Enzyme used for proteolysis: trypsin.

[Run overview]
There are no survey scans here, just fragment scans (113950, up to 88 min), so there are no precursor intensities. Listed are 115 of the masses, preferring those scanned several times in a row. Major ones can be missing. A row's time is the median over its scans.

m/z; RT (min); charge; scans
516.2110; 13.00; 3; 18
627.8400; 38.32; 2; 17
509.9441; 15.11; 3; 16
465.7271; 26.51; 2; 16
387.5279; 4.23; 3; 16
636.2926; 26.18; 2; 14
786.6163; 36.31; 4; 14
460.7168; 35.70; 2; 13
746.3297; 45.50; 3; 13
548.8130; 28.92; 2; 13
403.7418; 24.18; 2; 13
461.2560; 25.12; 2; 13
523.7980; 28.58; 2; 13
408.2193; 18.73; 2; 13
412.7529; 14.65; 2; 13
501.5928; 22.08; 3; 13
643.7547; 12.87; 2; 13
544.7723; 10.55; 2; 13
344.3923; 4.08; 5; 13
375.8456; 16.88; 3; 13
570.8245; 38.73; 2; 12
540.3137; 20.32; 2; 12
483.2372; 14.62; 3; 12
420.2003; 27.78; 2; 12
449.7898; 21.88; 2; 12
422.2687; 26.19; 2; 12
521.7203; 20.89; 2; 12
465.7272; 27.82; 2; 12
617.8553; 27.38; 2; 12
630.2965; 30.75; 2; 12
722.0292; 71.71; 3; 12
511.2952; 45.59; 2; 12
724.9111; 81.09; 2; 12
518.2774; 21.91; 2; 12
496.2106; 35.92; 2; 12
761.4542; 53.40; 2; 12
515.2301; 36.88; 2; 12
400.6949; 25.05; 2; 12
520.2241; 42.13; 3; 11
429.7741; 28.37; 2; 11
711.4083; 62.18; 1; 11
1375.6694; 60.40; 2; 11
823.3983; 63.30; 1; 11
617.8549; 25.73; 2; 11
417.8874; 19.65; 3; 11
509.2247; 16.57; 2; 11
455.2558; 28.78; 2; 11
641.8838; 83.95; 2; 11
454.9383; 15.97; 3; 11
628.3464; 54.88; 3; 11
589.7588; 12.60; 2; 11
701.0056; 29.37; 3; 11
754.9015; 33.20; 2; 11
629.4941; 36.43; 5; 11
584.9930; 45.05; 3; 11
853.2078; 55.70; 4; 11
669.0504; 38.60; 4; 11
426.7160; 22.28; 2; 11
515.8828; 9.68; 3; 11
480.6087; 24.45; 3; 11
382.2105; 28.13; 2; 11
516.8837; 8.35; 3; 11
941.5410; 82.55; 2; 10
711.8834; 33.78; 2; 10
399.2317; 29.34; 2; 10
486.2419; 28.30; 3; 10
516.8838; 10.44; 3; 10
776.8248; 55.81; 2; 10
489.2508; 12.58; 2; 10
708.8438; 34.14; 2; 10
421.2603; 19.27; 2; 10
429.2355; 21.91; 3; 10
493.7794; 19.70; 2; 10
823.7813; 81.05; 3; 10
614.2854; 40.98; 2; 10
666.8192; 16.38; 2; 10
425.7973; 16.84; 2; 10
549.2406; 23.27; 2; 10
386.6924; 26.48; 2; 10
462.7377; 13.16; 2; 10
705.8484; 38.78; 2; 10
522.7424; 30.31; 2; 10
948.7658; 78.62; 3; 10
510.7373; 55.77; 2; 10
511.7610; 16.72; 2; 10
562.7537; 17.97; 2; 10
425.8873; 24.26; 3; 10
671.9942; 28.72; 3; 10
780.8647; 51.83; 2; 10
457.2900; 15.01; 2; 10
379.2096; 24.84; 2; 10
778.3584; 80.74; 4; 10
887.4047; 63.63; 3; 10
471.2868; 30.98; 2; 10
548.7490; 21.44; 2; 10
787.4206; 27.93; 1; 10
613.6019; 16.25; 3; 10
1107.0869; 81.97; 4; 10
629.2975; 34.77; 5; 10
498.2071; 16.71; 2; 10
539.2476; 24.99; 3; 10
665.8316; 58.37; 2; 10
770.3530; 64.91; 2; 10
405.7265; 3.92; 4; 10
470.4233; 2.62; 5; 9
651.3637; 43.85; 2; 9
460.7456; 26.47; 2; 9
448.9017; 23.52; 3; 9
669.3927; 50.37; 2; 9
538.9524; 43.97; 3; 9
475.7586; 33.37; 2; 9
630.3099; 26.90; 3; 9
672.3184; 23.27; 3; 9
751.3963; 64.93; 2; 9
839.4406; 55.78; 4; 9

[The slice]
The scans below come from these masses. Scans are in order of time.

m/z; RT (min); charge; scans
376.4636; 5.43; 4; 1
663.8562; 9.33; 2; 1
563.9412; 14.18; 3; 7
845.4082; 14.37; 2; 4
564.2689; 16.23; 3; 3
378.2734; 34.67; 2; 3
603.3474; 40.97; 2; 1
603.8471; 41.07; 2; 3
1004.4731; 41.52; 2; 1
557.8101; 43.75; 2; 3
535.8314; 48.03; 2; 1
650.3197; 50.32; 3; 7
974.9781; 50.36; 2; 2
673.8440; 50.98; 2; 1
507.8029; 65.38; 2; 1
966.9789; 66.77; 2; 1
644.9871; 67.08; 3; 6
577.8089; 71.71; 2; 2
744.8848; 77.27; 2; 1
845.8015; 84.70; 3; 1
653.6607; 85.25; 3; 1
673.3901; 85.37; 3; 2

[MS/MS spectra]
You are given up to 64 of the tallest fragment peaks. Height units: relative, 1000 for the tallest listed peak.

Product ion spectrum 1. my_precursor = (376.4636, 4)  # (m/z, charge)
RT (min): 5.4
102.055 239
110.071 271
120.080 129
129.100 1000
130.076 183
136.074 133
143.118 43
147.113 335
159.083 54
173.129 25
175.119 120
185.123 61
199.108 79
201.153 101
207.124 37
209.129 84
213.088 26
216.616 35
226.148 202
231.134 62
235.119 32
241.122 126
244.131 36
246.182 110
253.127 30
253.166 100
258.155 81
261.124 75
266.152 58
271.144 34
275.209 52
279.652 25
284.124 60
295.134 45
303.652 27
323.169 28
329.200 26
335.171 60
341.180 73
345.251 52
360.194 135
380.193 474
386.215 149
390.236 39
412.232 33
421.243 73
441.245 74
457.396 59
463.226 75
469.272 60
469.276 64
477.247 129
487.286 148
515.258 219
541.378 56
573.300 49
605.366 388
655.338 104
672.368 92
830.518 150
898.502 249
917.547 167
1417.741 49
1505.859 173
Peaks accounted for: {"y1 +K": 147.11, "y2 +V": 246.18, "y3 +V": 345.25, "y3++": 173.13, "y5 +PY": 605.37, "y7 +PK": 830.52, "y8 +S": 917.55, "b2 +TR": 258.16, "b3 +Q": 386.22, "b4 +E": 515.26, "internal PYV": 360.19, "E immonium": 102.06, "Y immonium": 136.07}
What it could be: {"TRQEASPKPYVVK": 0.99}

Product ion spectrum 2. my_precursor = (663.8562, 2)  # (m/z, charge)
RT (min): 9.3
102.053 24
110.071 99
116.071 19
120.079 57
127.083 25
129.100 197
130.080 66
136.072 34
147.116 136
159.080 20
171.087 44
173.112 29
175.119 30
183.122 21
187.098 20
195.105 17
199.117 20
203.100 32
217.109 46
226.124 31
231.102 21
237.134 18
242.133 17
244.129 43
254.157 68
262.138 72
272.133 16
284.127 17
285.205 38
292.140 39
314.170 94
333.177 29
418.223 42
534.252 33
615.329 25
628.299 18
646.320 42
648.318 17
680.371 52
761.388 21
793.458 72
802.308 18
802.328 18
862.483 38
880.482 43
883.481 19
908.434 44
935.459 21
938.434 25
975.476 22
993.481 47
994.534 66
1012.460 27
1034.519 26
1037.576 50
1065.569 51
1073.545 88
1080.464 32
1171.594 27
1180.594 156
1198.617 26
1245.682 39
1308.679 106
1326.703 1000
Peaks accounted for: {"y2 +DK": 262.14, "y3 +A": 333.18, "y5 +SN": 534.25, "y10": 1073.55, "y11++ +R": 615.33, "b2 +PR": 254.16, "b6": 680.37, "b7 +L": 793.46, "b8 +S": 880.48, "b9 +N": 994.53, "b10 +A": 1065.57, "b11 +D": 1180.59, "y2-H2O": 244.13, "b2-NH3": 237.13, "b8-H2O": 862.48, "a10": 1037.58, "precursor": 1326.70}
What it could be: {"PRPESLLSNADK": 0.99}

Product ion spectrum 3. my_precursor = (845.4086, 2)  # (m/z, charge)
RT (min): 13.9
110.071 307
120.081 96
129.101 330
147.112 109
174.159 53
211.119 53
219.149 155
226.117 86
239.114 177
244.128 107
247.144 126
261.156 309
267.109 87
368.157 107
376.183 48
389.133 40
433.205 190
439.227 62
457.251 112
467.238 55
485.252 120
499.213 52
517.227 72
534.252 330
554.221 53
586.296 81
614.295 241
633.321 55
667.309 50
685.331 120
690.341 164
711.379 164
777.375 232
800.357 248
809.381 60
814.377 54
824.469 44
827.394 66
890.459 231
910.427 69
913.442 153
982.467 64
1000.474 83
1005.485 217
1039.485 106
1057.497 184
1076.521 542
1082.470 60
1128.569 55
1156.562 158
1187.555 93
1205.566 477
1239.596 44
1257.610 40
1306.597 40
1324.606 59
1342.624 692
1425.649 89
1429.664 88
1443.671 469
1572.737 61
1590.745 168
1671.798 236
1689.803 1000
Peaks accounted for: {"y1 +K": 147.11, "y2 +N": 261.16, "y3 +D": 376.18, "y4 +G": 433.21, "y5 +T": 534.25, "y6 +V": 633.32, "y7 +G": 690.34, "y8 +S": 777.38, "y9 +L": 890.46, "y10 +D": 1005.49, "y11 +A": 1076.52, "y12 +E": 1205.57, "y13 +H": 1342.62, "y14 +T": 1443.67, "y15 +F": 1590.75, "b2 +VF": 247.14, "b4 +TH": 485.25, "b5 +E": 614.30, "b6 +A": 685.33, "b7 +D": 800.36, "b8 +L": 913.44, "b9 +S": 1000.47, "b10 +G": 1057.50, "b11 +V": 1156.56, "b12 +T": 1257.61, "b14 +GD": 1429.66, "y1-H2O": 129.10, "y2-NH3": 244.13, "y5-NH3": 517.23, "y12-H2O": 1187.56, "y13-H2O": 1324.61, "y15-H2O": 1572.74, "b4-H2O": 467.24, "b9-H2O": 982.47, "b10-H2O": 1039.49, "b12-H2O": 1239.60, "a2": 219.15, "a5": 586.30, "a11": 1128.57, "precursor": 1689.80, "internal TH-CO": 211.12, "internal TH": 239.11, "internal HE": 267.11, "internal THE": 368.16, "H immonium": 110.07, "F immonium": 120.08}
What it could be: {"VFTHEADLSGVTGDNK": 0.99}

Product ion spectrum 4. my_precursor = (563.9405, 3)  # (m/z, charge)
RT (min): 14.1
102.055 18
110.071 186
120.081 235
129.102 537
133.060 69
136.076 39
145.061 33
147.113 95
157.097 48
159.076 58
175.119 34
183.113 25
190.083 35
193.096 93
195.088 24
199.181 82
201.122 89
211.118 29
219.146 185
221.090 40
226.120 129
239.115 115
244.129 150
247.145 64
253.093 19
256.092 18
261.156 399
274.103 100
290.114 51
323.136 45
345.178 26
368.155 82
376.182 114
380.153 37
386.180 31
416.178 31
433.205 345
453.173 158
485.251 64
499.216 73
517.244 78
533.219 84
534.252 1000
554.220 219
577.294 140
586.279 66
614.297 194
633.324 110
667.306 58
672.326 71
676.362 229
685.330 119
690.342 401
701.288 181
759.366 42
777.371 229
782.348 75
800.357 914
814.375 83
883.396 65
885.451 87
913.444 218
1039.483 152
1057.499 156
Same neutral mass as scan 3, in a different charge state and at about the same time. Shared peaks include scan 3's y1, y2, y3, y4, y5, y6, y7 and y8.
Peaks accounted for: {"y1 +K": 147.11, "y2 +N": 261.16, "y3 +D": 376.18, "y4 +G": 433.21, "y5 +T": 534.25, "y6 +V": 633.32, "y7 +G": 690.34, "y8 +S": 777.37, "b2 +VF": 247.15, "b4 +TH": 485.25, "b5 +E": 614.30, "b6 +A": 685.33, "b7 +D": 800.36, "b8 +L": 913.44, "b10 +SG": 1057.50, "y1-H2O": 129.10, "y2-NH3": 244.13, "y4-NH3": 416.18, "y7-H2O": 672.33, "y8-H2O": 759.37, "b7-H2O": 782.35, "b10-H2O": 1039.48, "a2": 219.15, "a8": 885.45, "internal SG": 145.06, "internal GV": 157.10, "internal TG": 159.08, "internal LS-H2O": 183.11, "internal LS": 201.12, "internal TH-CO": 211.12, "internal TH": 239.12, "internal TGD-H2O": 256.09, "internal TGD": 274.10, "internal SGVT": 345.18, "internal THE": 368.16, "internal FTH": 386.18, "internal HEAD": 453.17, "E immonium": 102.06, "H immonium": 110.07, "F immonium": 120.08}
What it could be: {"VFTHEADLSGVTGDNK": 0.99}

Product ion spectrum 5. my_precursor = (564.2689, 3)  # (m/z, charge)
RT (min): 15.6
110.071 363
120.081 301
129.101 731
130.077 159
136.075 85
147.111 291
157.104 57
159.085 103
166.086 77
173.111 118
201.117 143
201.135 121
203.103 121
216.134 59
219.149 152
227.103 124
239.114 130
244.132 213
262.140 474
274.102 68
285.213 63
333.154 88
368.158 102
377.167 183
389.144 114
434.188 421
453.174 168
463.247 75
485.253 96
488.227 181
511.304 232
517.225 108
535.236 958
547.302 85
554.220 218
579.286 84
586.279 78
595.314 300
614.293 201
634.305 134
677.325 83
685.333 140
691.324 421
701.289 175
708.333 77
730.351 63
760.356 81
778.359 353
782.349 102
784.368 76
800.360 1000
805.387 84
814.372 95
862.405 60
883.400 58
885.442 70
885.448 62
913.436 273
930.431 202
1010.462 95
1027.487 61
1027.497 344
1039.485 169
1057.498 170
Relative to scan 3, this peptide measures about 0.98 Da heavier. The peaks in common include scan 3's b4, b5, b6, b7, b8, b10 and y1. Moved by the same mass: that scan's y2 to 262.14, y3 to 377.17, y4 to 434.19, y5 to 535.24, y6 to 634.31.
Peaks accounted for: {"y1 +K": 147.11, "y2 +N(+0.98)": 262.14, "y3 +D": 377.17, "y4 +G": 434.19, "y5 +T": 535.24, "y6 +V": 634.31, "y7 +G": 691.32, "y8 +S": 778.36, "b4": 485.25, "b5 +E": 614.29, "b6 +A": 685.33, "b7 +D": 800.36, "b8 +L": 913.44, "b10 +SG": 1057.50, "y1-H2O": 129.10, "y5-H2O": 517.23, "y8-H2O": 760.36, "b7-H2O": 782.35, "b10-H2O": 1039.49, "a2": 219.15, "a8": 885.45, "internal TH": 239.11, "internal TGD": 274.10, "internal THE": 368.16, "internal HEAD": 453.17, "H immonium": 110.07, "F immonium": 120.08}
What it could be: {"VFTHEADLSGVTGDN(+0.98)K": 0.99}

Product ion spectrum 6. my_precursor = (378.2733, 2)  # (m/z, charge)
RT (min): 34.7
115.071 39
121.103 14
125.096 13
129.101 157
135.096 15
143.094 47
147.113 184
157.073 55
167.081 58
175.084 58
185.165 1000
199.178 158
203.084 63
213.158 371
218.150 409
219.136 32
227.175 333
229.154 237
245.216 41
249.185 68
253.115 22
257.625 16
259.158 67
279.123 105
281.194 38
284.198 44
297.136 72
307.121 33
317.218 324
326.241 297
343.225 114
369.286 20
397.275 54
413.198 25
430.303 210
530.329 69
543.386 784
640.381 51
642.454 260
Peaks accounted for: {"y1 +K": 147.11, "y2 +A": 218.15, "y3 +V": 317.22, "y4 +L": 430.30, "y5 +L": 543.39, "y6 +V": 642.45, "b2 +LV": 213.16, "b3 +L": 326.24, "y1-H2O": 129.10, "a2": 185.17, "internal LL-CO": 199.18, "internal LL": 227.18, "internal LVA": 284.20}
What it could be: {"LVLLVAK": 0.95}

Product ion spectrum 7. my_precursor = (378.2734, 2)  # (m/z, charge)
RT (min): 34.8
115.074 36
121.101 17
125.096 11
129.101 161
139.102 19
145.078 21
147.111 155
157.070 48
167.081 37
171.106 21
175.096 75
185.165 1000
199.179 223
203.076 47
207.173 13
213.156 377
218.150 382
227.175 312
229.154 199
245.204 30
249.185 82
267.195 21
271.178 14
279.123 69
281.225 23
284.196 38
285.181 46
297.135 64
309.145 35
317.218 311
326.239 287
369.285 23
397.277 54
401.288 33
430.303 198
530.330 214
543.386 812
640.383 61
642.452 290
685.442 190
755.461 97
Same precursor as scan 6 and at about the same time. The peaks in common include scan 6's b2, b3, y1, y2, y3, y4, y5 and y6.
Peaks accounted for: {"y1 +K": 147.11, "y2 +A": 218.15, "y3 +V": 317.22, "y4 +L": 430.30, "y5 +L": 543.39, "y6 +V": 642.45, "b2 +LV": 213.16, "b3 +L": 326.24, "y1-H2O": 129.10, "a2": 185.17, "internal LL-CO": 199.18, "internal LL": 227.18, "internal LVA": 284.20}
What it could be: {"LVLLVAK": 0.95}

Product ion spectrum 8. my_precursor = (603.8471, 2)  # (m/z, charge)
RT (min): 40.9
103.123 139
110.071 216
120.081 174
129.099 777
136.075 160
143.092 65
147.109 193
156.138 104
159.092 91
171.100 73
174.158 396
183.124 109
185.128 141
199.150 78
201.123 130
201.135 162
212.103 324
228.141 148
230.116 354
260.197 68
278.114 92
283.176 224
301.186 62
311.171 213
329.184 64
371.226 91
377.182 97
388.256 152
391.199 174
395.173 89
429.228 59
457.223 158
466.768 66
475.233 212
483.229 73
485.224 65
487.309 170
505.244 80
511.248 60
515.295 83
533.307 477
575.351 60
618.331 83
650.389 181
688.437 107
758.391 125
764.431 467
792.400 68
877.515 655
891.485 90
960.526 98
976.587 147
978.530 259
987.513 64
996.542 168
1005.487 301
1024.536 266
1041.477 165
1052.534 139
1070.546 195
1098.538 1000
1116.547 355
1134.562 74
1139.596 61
Peaks accounted for: {"y2 +IK": 260.20, "y3 +Q": 388.26, "y5 +YV": 650.39, "y6 +N": 764.43, "y7 +L": 877.52, "y8 +V": 976.59, "b3 +GAT": 230.12, "b4 +V": 329.18, "y3-NH3": 371.23, "b3-H2O": 212.10, "b4-H2O": 311.17, "a4": 301.19, "internal NYV": 377.18, "internal LNY": 391.20, "internal NYVQ": 505.24, "Y immonium": 136.08}
What it could be: {"GATVLNYVQIK with an M+1 precursor": 0.99}

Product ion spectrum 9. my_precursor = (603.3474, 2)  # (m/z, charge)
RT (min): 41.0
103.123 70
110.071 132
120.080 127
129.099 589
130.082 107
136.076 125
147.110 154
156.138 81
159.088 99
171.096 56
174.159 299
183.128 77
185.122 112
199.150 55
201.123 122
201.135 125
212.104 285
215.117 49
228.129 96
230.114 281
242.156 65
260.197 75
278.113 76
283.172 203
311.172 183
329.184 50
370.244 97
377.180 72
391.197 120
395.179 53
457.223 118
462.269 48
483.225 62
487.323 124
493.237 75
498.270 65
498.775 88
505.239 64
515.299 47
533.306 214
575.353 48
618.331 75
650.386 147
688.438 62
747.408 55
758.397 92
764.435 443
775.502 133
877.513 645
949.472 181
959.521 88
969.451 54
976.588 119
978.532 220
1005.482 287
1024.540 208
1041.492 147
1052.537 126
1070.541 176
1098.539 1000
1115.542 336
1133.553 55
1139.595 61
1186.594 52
Peaks accounted for: {"y1 +K": 147.11, "y2 +I": 260.20, "y4 +VQ": 487.32, "y5 +Y": 650.39, "y6 +N": 764.44, "y7 +L": 877.51, "y8 +V": 976.59, "b3 +GAT": 230.11, "b4 +V": 329.18, "y3-H2O": 370.24, "y6-NH3": 747.41, "b3-H2O": 212.10, "b4-H2O": 311.17, "internal NYV": 377.18, "internal LNY": 391.20, "internal NYVQ": 505.24, "Y immonium": 136.08}
What it could be: {"GATVLNYVQIK": 0.99}

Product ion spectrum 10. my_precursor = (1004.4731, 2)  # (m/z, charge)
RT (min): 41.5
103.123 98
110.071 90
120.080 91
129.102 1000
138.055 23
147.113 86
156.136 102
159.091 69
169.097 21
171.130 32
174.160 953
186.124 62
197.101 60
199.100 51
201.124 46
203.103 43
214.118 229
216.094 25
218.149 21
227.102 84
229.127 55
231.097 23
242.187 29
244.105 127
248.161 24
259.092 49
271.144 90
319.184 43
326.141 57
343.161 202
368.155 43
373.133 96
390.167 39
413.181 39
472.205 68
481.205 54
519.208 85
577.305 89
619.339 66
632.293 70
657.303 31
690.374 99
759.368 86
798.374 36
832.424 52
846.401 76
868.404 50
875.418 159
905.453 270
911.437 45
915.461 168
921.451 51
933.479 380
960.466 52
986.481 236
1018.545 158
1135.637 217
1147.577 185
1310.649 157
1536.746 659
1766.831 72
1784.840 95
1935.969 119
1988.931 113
Peaks accounted for: {"y1 +K": 147.11, "y2 +T": 248.16, "y6": 690.37, "y8 +NT": 905.45, "y9 +I": 1018.55, "y10 +E": 1147.58, "y11 +Y": 1310.65, "y13 +PE": 1536.75, "b2 +VN": 214.12, "b3 +E": 343.16, "b4 +E": 472.21, "y1-H2O": 129.10, "a2": 186.12, "internal NEE": 373.13, "internal PEY": 390.17, "internal EPEY": 519.21, "internal PEYEI": 632.29}
What it could be: {"VNEEPEYEINTIEEATK": 0.99}

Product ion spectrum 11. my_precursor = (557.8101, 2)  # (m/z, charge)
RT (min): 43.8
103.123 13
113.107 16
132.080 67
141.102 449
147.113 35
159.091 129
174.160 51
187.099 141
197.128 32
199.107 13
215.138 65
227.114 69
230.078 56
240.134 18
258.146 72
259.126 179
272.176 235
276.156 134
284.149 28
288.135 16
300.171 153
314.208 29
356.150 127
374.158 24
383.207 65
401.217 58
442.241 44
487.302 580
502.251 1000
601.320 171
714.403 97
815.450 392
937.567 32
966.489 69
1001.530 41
Peaks accounted for: {"y1 +K": 147.11, "y2 +E": 276.16, "y4 +PE": 502.25, "y5 +V": 601.32, "y6 +L": 714.40, "y7 +T": 815.45, "y8 +W": 1001.53, "b2 +LW": 300.17, "b3 +T": 401.22, "y2-H2O": 258.15, "y2-NH3": 259.13, "b3-H2O": 383.21, "a2": 272.18, "internal VP": 197.13, "internal TL": 215.14, "internal WT": 288.14, "internal TLV": 314.21, "W immonium": 159.09}
What it could be: {"LWTLVPEEK": 0.99}

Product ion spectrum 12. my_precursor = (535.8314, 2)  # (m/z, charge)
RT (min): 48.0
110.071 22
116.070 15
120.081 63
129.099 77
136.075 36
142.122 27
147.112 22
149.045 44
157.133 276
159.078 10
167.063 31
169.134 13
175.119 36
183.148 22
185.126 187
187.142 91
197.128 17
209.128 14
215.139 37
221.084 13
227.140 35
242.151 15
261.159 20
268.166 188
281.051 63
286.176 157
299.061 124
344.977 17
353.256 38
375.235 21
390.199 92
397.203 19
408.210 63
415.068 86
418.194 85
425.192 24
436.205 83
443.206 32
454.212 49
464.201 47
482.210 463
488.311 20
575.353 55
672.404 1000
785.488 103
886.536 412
Peaks accounted for: {"y1 +R": 175.12, "y3 +IS": 375.24, "y5 +SI": 575.35, "y6 +P": 672.40, "y7 +L": 785.49, "y8 +T": 886.54, "b2 +AI": 185.13, "b3 +T": 286.18, "b3-H2O": 268.17, "a2": 157.13, "internal IT-CO": 187.14, "internal IT-H2O": 197.13, "internal IT": 215.14}
What it could be: {"AITLPSIISR": 0.99}

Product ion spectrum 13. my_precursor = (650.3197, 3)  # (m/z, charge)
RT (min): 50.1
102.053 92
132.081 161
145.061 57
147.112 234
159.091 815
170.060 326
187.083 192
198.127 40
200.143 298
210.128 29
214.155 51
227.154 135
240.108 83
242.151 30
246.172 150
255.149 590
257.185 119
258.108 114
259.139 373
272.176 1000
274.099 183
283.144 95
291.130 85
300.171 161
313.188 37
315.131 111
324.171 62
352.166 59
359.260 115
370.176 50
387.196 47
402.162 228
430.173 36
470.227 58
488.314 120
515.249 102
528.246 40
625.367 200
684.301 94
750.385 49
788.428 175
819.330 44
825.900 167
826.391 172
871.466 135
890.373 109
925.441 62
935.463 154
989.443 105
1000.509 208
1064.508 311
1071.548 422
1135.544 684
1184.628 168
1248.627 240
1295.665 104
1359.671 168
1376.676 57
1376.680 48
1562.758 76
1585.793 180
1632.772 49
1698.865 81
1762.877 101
Peaks accounted for: {"y1 +K": 147.11, "y3 +LV": 359.26, "y4 +E": 488.31, "y5 +H": 625.37, "y5++": 313.19, "y6 +Y": 788.43, "y7 +M(+15.99)": 935.46, "y8 +E": 1064.51, "y9 +A": 1135.54, "y10 +L": 1248.63, "y11 +Q": 1376.68, "y13 +GE": 1562.76, "y15 +LS": 1762.88, "b2 +WL": 300.17, "y7-CH4SO": 871.47, "y8-CH4SO": 1000.51, "y9-CH4SO": 1071.55, "y10-CH4SO": 1184.63, "y11-NH3": 1359.67, "y14-CH4SO": 1585.79, "y14-NH3": 1632.77, "y15-CH4SO": 1698.87, "b6-NH3": 684.30, "a2": 272.18, "internal SG": 145.06, "internal QL-CO": 214.16, "internal QL": 242.15, "internal EQ": 258.11, "internal GEQ": 315.13, "internal SGEQ": 402.16, "internal YHE": 430.17, "W immonium": 159.09}
What it could be: {"WLSGEQLAEM(+15.99)YHELVK": 0.99}

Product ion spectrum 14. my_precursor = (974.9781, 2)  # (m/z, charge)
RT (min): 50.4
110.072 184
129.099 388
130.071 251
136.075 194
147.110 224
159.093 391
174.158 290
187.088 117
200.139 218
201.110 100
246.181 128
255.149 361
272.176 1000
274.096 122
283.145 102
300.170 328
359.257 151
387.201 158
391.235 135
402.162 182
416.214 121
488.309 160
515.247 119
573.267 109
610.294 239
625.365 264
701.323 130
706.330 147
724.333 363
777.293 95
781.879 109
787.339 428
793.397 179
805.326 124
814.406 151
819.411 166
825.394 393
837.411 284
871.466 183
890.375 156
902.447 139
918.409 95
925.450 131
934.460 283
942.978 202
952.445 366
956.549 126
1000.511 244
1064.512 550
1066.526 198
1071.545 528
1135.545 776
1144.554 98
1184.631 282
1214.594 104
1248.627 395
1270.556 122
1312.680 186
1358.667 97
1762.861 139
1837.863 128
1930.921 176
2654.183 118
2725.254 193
Same neutral mass as scan 13, at another charge and at about the same time. Shared peaks include scan 13's b2, y1, y4, y5, y8, y9, y10 and y15.
Peaks accounted for: {"y1 +K": 147.11, "y2 +V": 246.18, "y4 +EL": 488.31, "y5 +H": 625.37, "y8 +EM(+15.99)Y": 1064.51, "y9 +A": 1135.55, "y10 +L": 1248.63, "y13++ +GEQ": 781.88, "y14++ +S": 825.39, "y15 +L": 1762.86, "b2 +WL": 300.17, "b3 +S": 387.20, "b5 +GE": 573.27, "b6 +Q": 701.32, "b7 +L": 814.41, "y7-CH4SO": 871.47, "y8-CH4SO": 1000.51, "y9-CH4SO": 1071.55, "y10-CH4SO": 1184.63, "y11-CH4SO": 1312.68, "y11-H2O": 1358.67, "y14-CH4SO++": 793.40, "b13-NH3++": 787.34, "a2": 272.18, "precursor-CH4SO++": 942.98, "internal SGEQ": 402.16, "H immonium": 110.07, "Y immonium": 136.08, "W immonium": 159.09}
What it could be: {"WLSGEQLAEM(+15.99)YHELVK": 0.99}

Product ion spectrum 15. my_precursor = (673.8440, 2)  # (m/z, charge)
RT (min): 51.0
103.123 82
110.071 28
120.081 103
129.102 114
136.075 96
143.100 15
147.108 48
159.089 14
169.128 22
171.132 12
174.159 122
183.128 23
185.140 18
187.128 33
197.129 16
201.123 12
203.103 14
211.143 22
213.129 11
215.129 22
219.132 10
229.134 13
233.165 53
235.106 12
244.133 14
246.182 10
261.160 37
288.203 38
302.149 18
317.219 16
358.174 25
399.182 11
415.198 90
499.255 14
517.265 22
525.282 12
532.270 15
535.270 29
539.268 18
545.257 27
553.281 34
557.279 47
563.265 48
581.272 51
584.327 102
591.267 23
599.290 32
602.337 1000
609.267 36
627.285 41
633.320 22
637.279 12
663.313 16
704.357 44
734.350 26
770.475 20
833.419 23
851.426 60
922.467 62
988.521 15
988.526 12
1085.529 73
Peaks accounted for: {"y2 +LR": 288.20, "y4 +ED": 532.27, "y5 +T": 633.32, "y6 +A": 704.36, "y7 +F": 851.43, "y8 +A": 922.47, "y9 +Y": 1085.53, "b2 +LF": 261.16, "y7-H2O": 833.42, "a2": 233.17, "F immonium": 120.08, "Y immonium": 136.08}
What it could be: {"LFYAFATEDLR with an M+1 precursor": 0.98}

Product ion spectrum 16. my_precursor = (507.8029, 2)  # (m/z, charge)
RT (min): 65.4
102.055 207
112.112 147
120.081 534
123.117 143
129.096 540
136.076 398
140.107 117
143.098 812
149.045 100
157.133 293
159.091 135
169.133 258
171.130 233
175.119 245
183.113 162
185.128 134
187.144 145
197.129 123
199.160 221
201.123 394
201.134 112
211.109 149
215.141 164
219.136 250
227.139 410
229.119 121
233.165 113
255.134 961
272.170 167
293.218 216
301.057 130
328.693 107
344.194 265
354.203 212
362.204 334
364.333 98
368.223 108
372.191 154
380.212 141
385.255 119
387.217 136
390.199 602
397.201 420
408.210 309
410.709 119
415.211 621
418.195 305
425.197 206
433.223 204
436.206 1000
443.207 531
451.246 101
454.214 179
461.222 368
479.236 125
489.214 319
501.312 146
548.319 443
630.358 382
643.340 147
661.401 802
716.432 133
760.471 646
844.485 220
Peaks accounted for: no assignments
What it could be: none found

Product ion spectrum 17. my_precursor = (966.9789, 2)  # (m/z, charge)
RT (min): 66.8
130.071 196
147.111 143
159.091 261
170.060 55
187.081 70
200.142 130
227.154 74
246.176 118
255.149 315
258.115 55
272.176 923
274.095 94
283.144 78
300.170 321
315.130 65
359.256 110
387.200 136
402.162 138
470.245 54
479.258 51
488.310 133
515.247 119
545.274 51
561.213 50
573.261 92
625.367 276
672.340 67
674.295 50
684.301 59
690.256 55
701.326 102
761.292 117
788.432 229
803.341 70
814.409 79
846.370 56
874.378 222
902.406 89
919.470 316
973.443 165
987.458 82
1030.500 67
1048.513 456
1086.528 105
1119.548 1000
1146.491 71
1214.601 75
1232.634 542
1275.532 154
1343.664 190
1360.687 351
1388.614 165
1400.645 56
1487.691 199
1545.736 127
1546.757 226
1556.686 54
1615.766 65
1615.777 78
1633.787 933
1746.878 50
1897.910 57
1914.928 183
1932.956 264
Relative to scan 13, this peptide measures about 15.99 Da lighter. Recurring here: that scan's b2, y1, y4, y5 and y6. Moved by the same mass: that scan's y7 to 919.47, y8 to 1048.51, y9 to 1119.55, y10 to 1232.63, y11 to 1360.69.
Peaks accounted for: {"y1 +K": 147.11, "y4 +ELV": 488.31, "y5 +H": 625.37, "y6 +Y": 788.43, "y7 +M": 919.47, "y8 +E": 1048.51, "y9 +A": 1119.55, "y10 +L": 1232.63, "y11 +Q": 1360.69, "y13 +GE": 1546.76, "y14 +S": 1633.79, "y15 +L": 1746.88, "b2 +WL": 300.17, "b3 +S": 387.20, "b5 +GE": 573.26, "b6 +Q": 701.33, "b7 +L": 814.41, "y8-H2O": 1030.50, "y11-NH3": 1343.66, "y11-NH3++": 672.34, "y14-H2O": 1615.78, "b6-NH3": 684.30, "b13-H2O": 1556.69, "a2": 272.18, "a5": 545.27, "precursor": 1932.96, "internal GEQ": 315.13, "internal SGEQ": 402.16, "internal HELV": 479.26, "internal EMYH": 561.21, "W immonium": 159.09}
What it could be: {"WLSGEQLAEMYHELVK": 0.99}

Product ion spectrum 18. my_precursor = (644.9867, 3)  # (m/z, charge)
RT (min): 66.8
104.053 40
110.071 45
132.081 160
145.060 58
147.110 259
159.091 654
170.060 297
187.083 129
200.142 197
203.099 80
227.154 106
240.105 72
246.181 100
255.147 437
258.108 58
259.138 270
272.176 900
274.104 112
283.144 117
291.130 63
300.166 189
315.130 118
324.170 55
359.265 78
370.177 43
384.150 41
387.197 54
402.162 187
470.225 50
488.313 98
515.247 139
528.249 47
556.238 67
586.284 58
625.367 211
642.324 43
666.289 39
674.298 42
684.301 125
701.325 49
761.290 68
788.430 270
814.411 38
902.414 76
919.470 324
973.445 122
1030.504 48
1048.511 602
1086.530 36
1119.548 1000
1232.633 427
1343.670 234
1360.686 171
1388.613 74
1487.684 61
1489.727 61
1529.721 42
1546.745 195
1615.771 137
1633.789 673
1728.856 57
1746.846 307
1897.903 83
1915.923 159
Same neutral mass as scan 17, at another charge and at about the same time. Shared peaks include scan 17's y7, y8, y9, y10, y11, y13, y14 and y15.
Peaks accounted for: {"y1 +K": 147.11, "y2 +V": 246.18, "y3 +L": 359.27, "y4 +E": 488.31, "y5 +H": 625.37, "y6 +Y": 788.43, "y7 +M": 919.47, "y8 +E": 1048.51, "y9 +A": 1119.55, "y10 +L": 1232.63, "y11 +Q": 1360.69, "y12 +E": 1489.73, "y13 +G": 1546.75, "y14 +S": 1633.79, "y15 +L": 1746.85, "b2 +WL": 300.17, "b3 +S": 387.20, "b6 +GEQ": 701.33, "b7 +L": 814.41, "y8-H2O": 1030.50, "y11-NH3": 1343.67, "y13-NH3": 1529.72, "y14-H2O": 1615.77, "y15-H2O": 1728.86, "b6-NH3": 684.30, "a2": 272.18, "internal SG": 145.06, "internal EQ": 258.11, "internal SGE": 274.10, "internal GEQ": 315.13, "internal SGEQ": 402.16, "M immonium": 104.05, "H immonium": 110.07, "W immonium": 159.09}
What it could be: {"WLSGEQLAEMYHELVK": 0.99}

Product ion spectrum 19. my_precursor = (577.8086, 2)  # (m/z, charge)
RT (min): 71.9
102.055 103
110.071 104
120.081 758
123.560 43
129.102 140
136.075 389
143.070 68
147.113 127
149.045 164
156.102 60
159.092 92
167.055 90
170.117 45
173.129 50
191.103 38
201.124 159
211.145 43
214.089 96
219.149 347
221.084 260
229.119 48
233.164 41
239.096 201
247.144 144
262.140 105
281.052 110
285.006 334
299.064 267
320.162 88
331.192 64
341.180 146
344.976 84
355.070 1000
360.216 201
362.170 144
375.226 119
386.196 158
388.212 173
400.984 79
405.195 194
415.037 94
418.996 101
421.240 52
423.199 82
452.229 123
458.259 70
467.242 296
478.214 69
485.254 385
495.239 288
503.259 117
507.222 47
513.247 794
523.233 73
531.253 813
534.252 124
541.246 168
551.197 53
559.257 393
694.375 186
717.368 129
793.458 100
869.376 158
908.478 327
Peaks accounted for: {"y1 +K": 147.11, "y2 +D": 262.14, "y3 +I": 375.23, "y6 +YGV": 694.38, "y7 +V": 793.46, "y8 +D": 908.48, "b2 +VF": 247.14, "b3 +D": 362.17, "y1-H2O": 129.10, "a2": 219.15, "internal VYG": 320.16, "F immonium": 120.08, "Y immonium": 136.08}
What it could be: {"VFDVYGVIDK": 0.80}

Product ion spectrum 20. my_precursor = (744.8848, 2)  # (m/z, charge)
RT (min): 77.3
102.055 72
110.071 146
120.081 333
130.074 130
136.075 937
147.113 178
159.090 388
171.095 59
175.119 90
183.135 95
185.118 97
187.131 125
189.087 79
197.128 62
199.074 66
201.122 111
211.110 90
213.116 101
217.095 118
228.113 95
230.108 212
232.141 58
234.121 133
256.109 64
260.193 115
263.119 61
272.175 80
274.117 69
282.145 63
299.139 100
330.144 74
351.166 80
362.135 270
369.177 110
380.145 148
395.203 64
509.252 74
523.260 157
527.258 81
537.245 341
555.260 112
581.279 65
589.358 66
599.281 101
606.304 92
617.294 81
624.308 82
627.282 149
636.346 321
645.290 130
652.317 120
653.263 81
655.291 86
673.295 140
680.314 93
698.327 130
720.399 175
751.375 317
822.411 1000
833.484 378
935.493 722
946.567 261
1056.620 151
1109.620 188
Peaks accounted for: {"y1 +K": 147.11, "y2 +I": 260.19, "y5 +ESL": 589.36, "y6 +M": 720.40, "y7 +L": 833.48, "y8 +I": 946.57, "y9 +Y": 1109.62, "b3 +DTY": 380.15, "b2-H2O": 199.07, "b3-H2O": 362.14, "b6-H2O": 751.38, "a2": 189.09, "E immonium": 102.06, "Y immonium": 136.08}
What it could be: {"DTYYILMESLIK": 0.99}

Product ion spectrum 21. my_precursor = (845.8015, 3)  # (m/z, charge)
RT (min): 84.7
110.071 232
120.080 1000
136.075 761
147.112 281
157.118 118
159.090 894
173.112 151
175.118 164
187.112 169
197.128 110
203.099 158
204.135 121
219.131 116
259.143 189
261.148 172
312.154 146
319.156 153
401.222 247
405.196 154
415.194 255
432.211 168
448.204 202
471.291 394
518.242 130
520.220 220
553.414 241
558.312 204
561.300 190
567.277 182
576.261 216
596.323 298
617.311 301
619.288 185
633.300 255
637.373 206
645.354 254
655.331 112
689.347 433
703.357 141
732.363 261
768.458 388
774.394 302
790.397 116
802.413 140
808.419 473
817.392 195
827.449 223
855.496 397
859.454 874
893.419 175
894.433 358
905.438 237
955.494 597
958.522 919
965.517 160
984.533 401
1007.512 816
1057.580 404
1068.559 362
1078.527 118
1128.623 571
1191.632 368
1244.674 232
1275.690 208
Peaks accounted for: {"y1 +K": 147.11, "y7": 768.46, "y8 +S": 855.50, "y9 +E": 984.53, "y11 +FL": 1244.67, "b8": 894.43, "b9 +I": 1007.51, "b11 +LA": 1191.63, "b11++": 596.32, "H immonium": 110.07, "F immonium": 120.08}
What it could be: {"EILHSGEQILAVFLESPSNPLLK with an M+1 precursor": 0.90}

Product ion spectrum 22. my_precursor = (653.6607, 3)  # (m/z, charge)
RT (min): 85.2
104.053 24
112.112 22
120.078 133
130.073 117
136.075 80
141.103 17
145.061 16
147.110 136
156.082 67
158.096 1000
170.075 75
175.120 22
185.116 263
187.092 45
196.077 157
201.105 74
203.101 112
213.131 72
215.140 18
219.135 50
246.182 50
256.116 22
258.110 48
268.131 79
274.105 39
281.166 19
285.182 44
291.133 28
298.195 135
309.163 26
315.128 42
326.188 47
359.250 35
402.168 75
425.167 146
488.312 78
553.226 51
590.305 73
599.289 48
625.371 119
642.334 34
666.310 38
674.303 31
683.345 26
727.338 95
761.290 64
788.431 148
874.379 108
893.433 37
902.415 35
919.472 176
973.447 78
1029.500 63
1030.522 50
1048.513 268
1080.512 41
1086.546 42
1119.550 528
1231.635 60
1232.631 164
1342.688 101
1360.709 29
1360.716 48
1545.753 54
Relative to scan 17, this peptide measures about 26.02 Da heavier. Recurring here: that scan's y4, y5, y6, y7, y8, y9, y10 and y11. Moved by the same mass: that scan's b2 to 326.19, b5 to 599.29, b6 to 727.34.
Peaks accounted for: {"y1 +K": 147.11, "y2 +V": 246.18, "y4 +EL": 488.31, "y5 +H": 625.37, "y6 +Y": 788.43, "y7 +M": 919.47, "y8 +E": 1048.51, "y9 +A": 1119.55, "y10 +L": 1232.63, "y11 +Q": 1360.71, "b2 +(+26.02)-WL": 326.19, "b5 +SGE": 599.29, "b6 +Q": 727.34, "y8-H2O": 1030.52, "y11-H2O": 1342.69, "a2": 298.20, "internal SGE": 274.11, "internal GEQ": 315.13, "M immonium": 104.05, "Y immonium": 136.08}
What it could be: {"(+26.02)-WLSGEQLAEMYHELVK": 0.85}

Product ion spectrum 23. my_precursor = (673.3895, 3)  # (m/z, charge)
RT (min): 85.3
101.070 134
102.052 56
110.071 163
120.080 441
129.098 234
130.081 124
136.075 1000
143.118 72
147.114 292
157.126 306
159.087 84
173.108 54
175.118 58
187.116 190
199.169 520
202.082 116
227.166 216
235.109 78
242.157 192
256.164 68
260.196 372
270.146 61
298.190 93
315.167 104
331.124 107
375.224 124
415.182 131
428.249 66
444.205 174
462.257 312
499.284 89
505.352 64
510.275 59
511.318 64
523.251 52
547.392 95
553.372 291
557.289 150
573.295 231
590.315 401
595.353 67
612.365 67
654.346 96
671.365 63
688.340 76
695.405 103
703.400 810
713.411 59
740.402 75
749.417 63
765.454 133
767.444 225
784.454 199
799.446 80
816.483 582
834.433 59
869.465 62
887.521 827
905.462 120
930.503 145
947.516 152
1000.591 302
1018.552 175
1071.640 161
Peaks accounted for: {"y1 +K": 147.11, "y2 +L": 260.20, "y3 +D": 375.22, "y4 +S": 462.26, "y5 +Q": 590.32, "y6 +I": 703.40, "y7 +I": 816.48, "y8 +A": 887.52, "y9 +I": 1000.59, "y10 +A": 1071.64, "b4": 428.25, "b6 +LA": 612.37, "b7 +T": 713.41, "b8 +A": 784.45, "b9 +Y": 947.52, "b10 +A": 1018.55, "y5-NH3": 573.30, "y7-NH3": 799.45, "b6-NH3": 595.35, "b7-H2O": 695.41, "b9-NH3": 930.50, "internal SN": 202.08, "internal AY": 235.11, "internal AIA": 256.16, "internal LSN": 315.17, "internal QSD": 331.12, "internal IQSD": 444.21, "Q immonium": 101.07, "Y immonium": 136.08}
What it could be: {"LLSNLATAYAIAIIQSDLK": 0.99}

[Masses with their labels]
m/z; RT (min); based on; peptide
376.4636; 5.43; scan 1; TRQEASPKPYVVK
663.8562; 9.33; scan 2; PRPESLLSNADK
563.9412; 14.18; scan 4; VFTHEADLSGVTGDNK
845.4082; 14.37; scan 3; VFTHEADLSGVTGDNK
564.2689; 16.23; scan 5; VFTHEADLSGVTGDN(+0.98)K
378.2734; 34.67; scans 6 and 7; LVLLVAK
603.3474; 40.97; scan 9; GATVLNYVQIK
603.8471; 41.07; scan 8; GATVLNYVQIK with an M+1 precursor
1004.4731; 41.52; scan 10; VNEEPEYEINTIEEATK
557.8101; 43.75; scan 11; LWTLVPEEK
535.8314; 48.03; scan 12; AITLPSIISR
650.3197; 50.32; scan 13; WLSGEQLAEM(+15.99)YHELVK
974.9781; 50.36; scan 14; WLSGEQLAEM(+15.99)YHELVK
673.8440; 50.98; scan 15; LFYAFATEDLR with an M+1 precursor
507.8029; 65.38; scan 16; not assigned
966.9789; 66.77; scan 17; WLSGEQLAEMYHELVK
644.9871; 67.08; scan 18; WLSGEQLAEMYHELVK
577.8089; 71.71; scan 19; VFDVYGVIDK (uncertain)
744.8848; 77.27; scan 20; DTYYILMESLIK
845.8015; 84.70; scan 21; EILHSGEQILAVFLESPSNPLLK with an M+1 precursor
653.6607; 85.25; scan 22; (+26.02)-WLSGEQLAEMYHELVK
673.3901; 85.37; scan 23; LLSNLATAYAIAIIQSDLK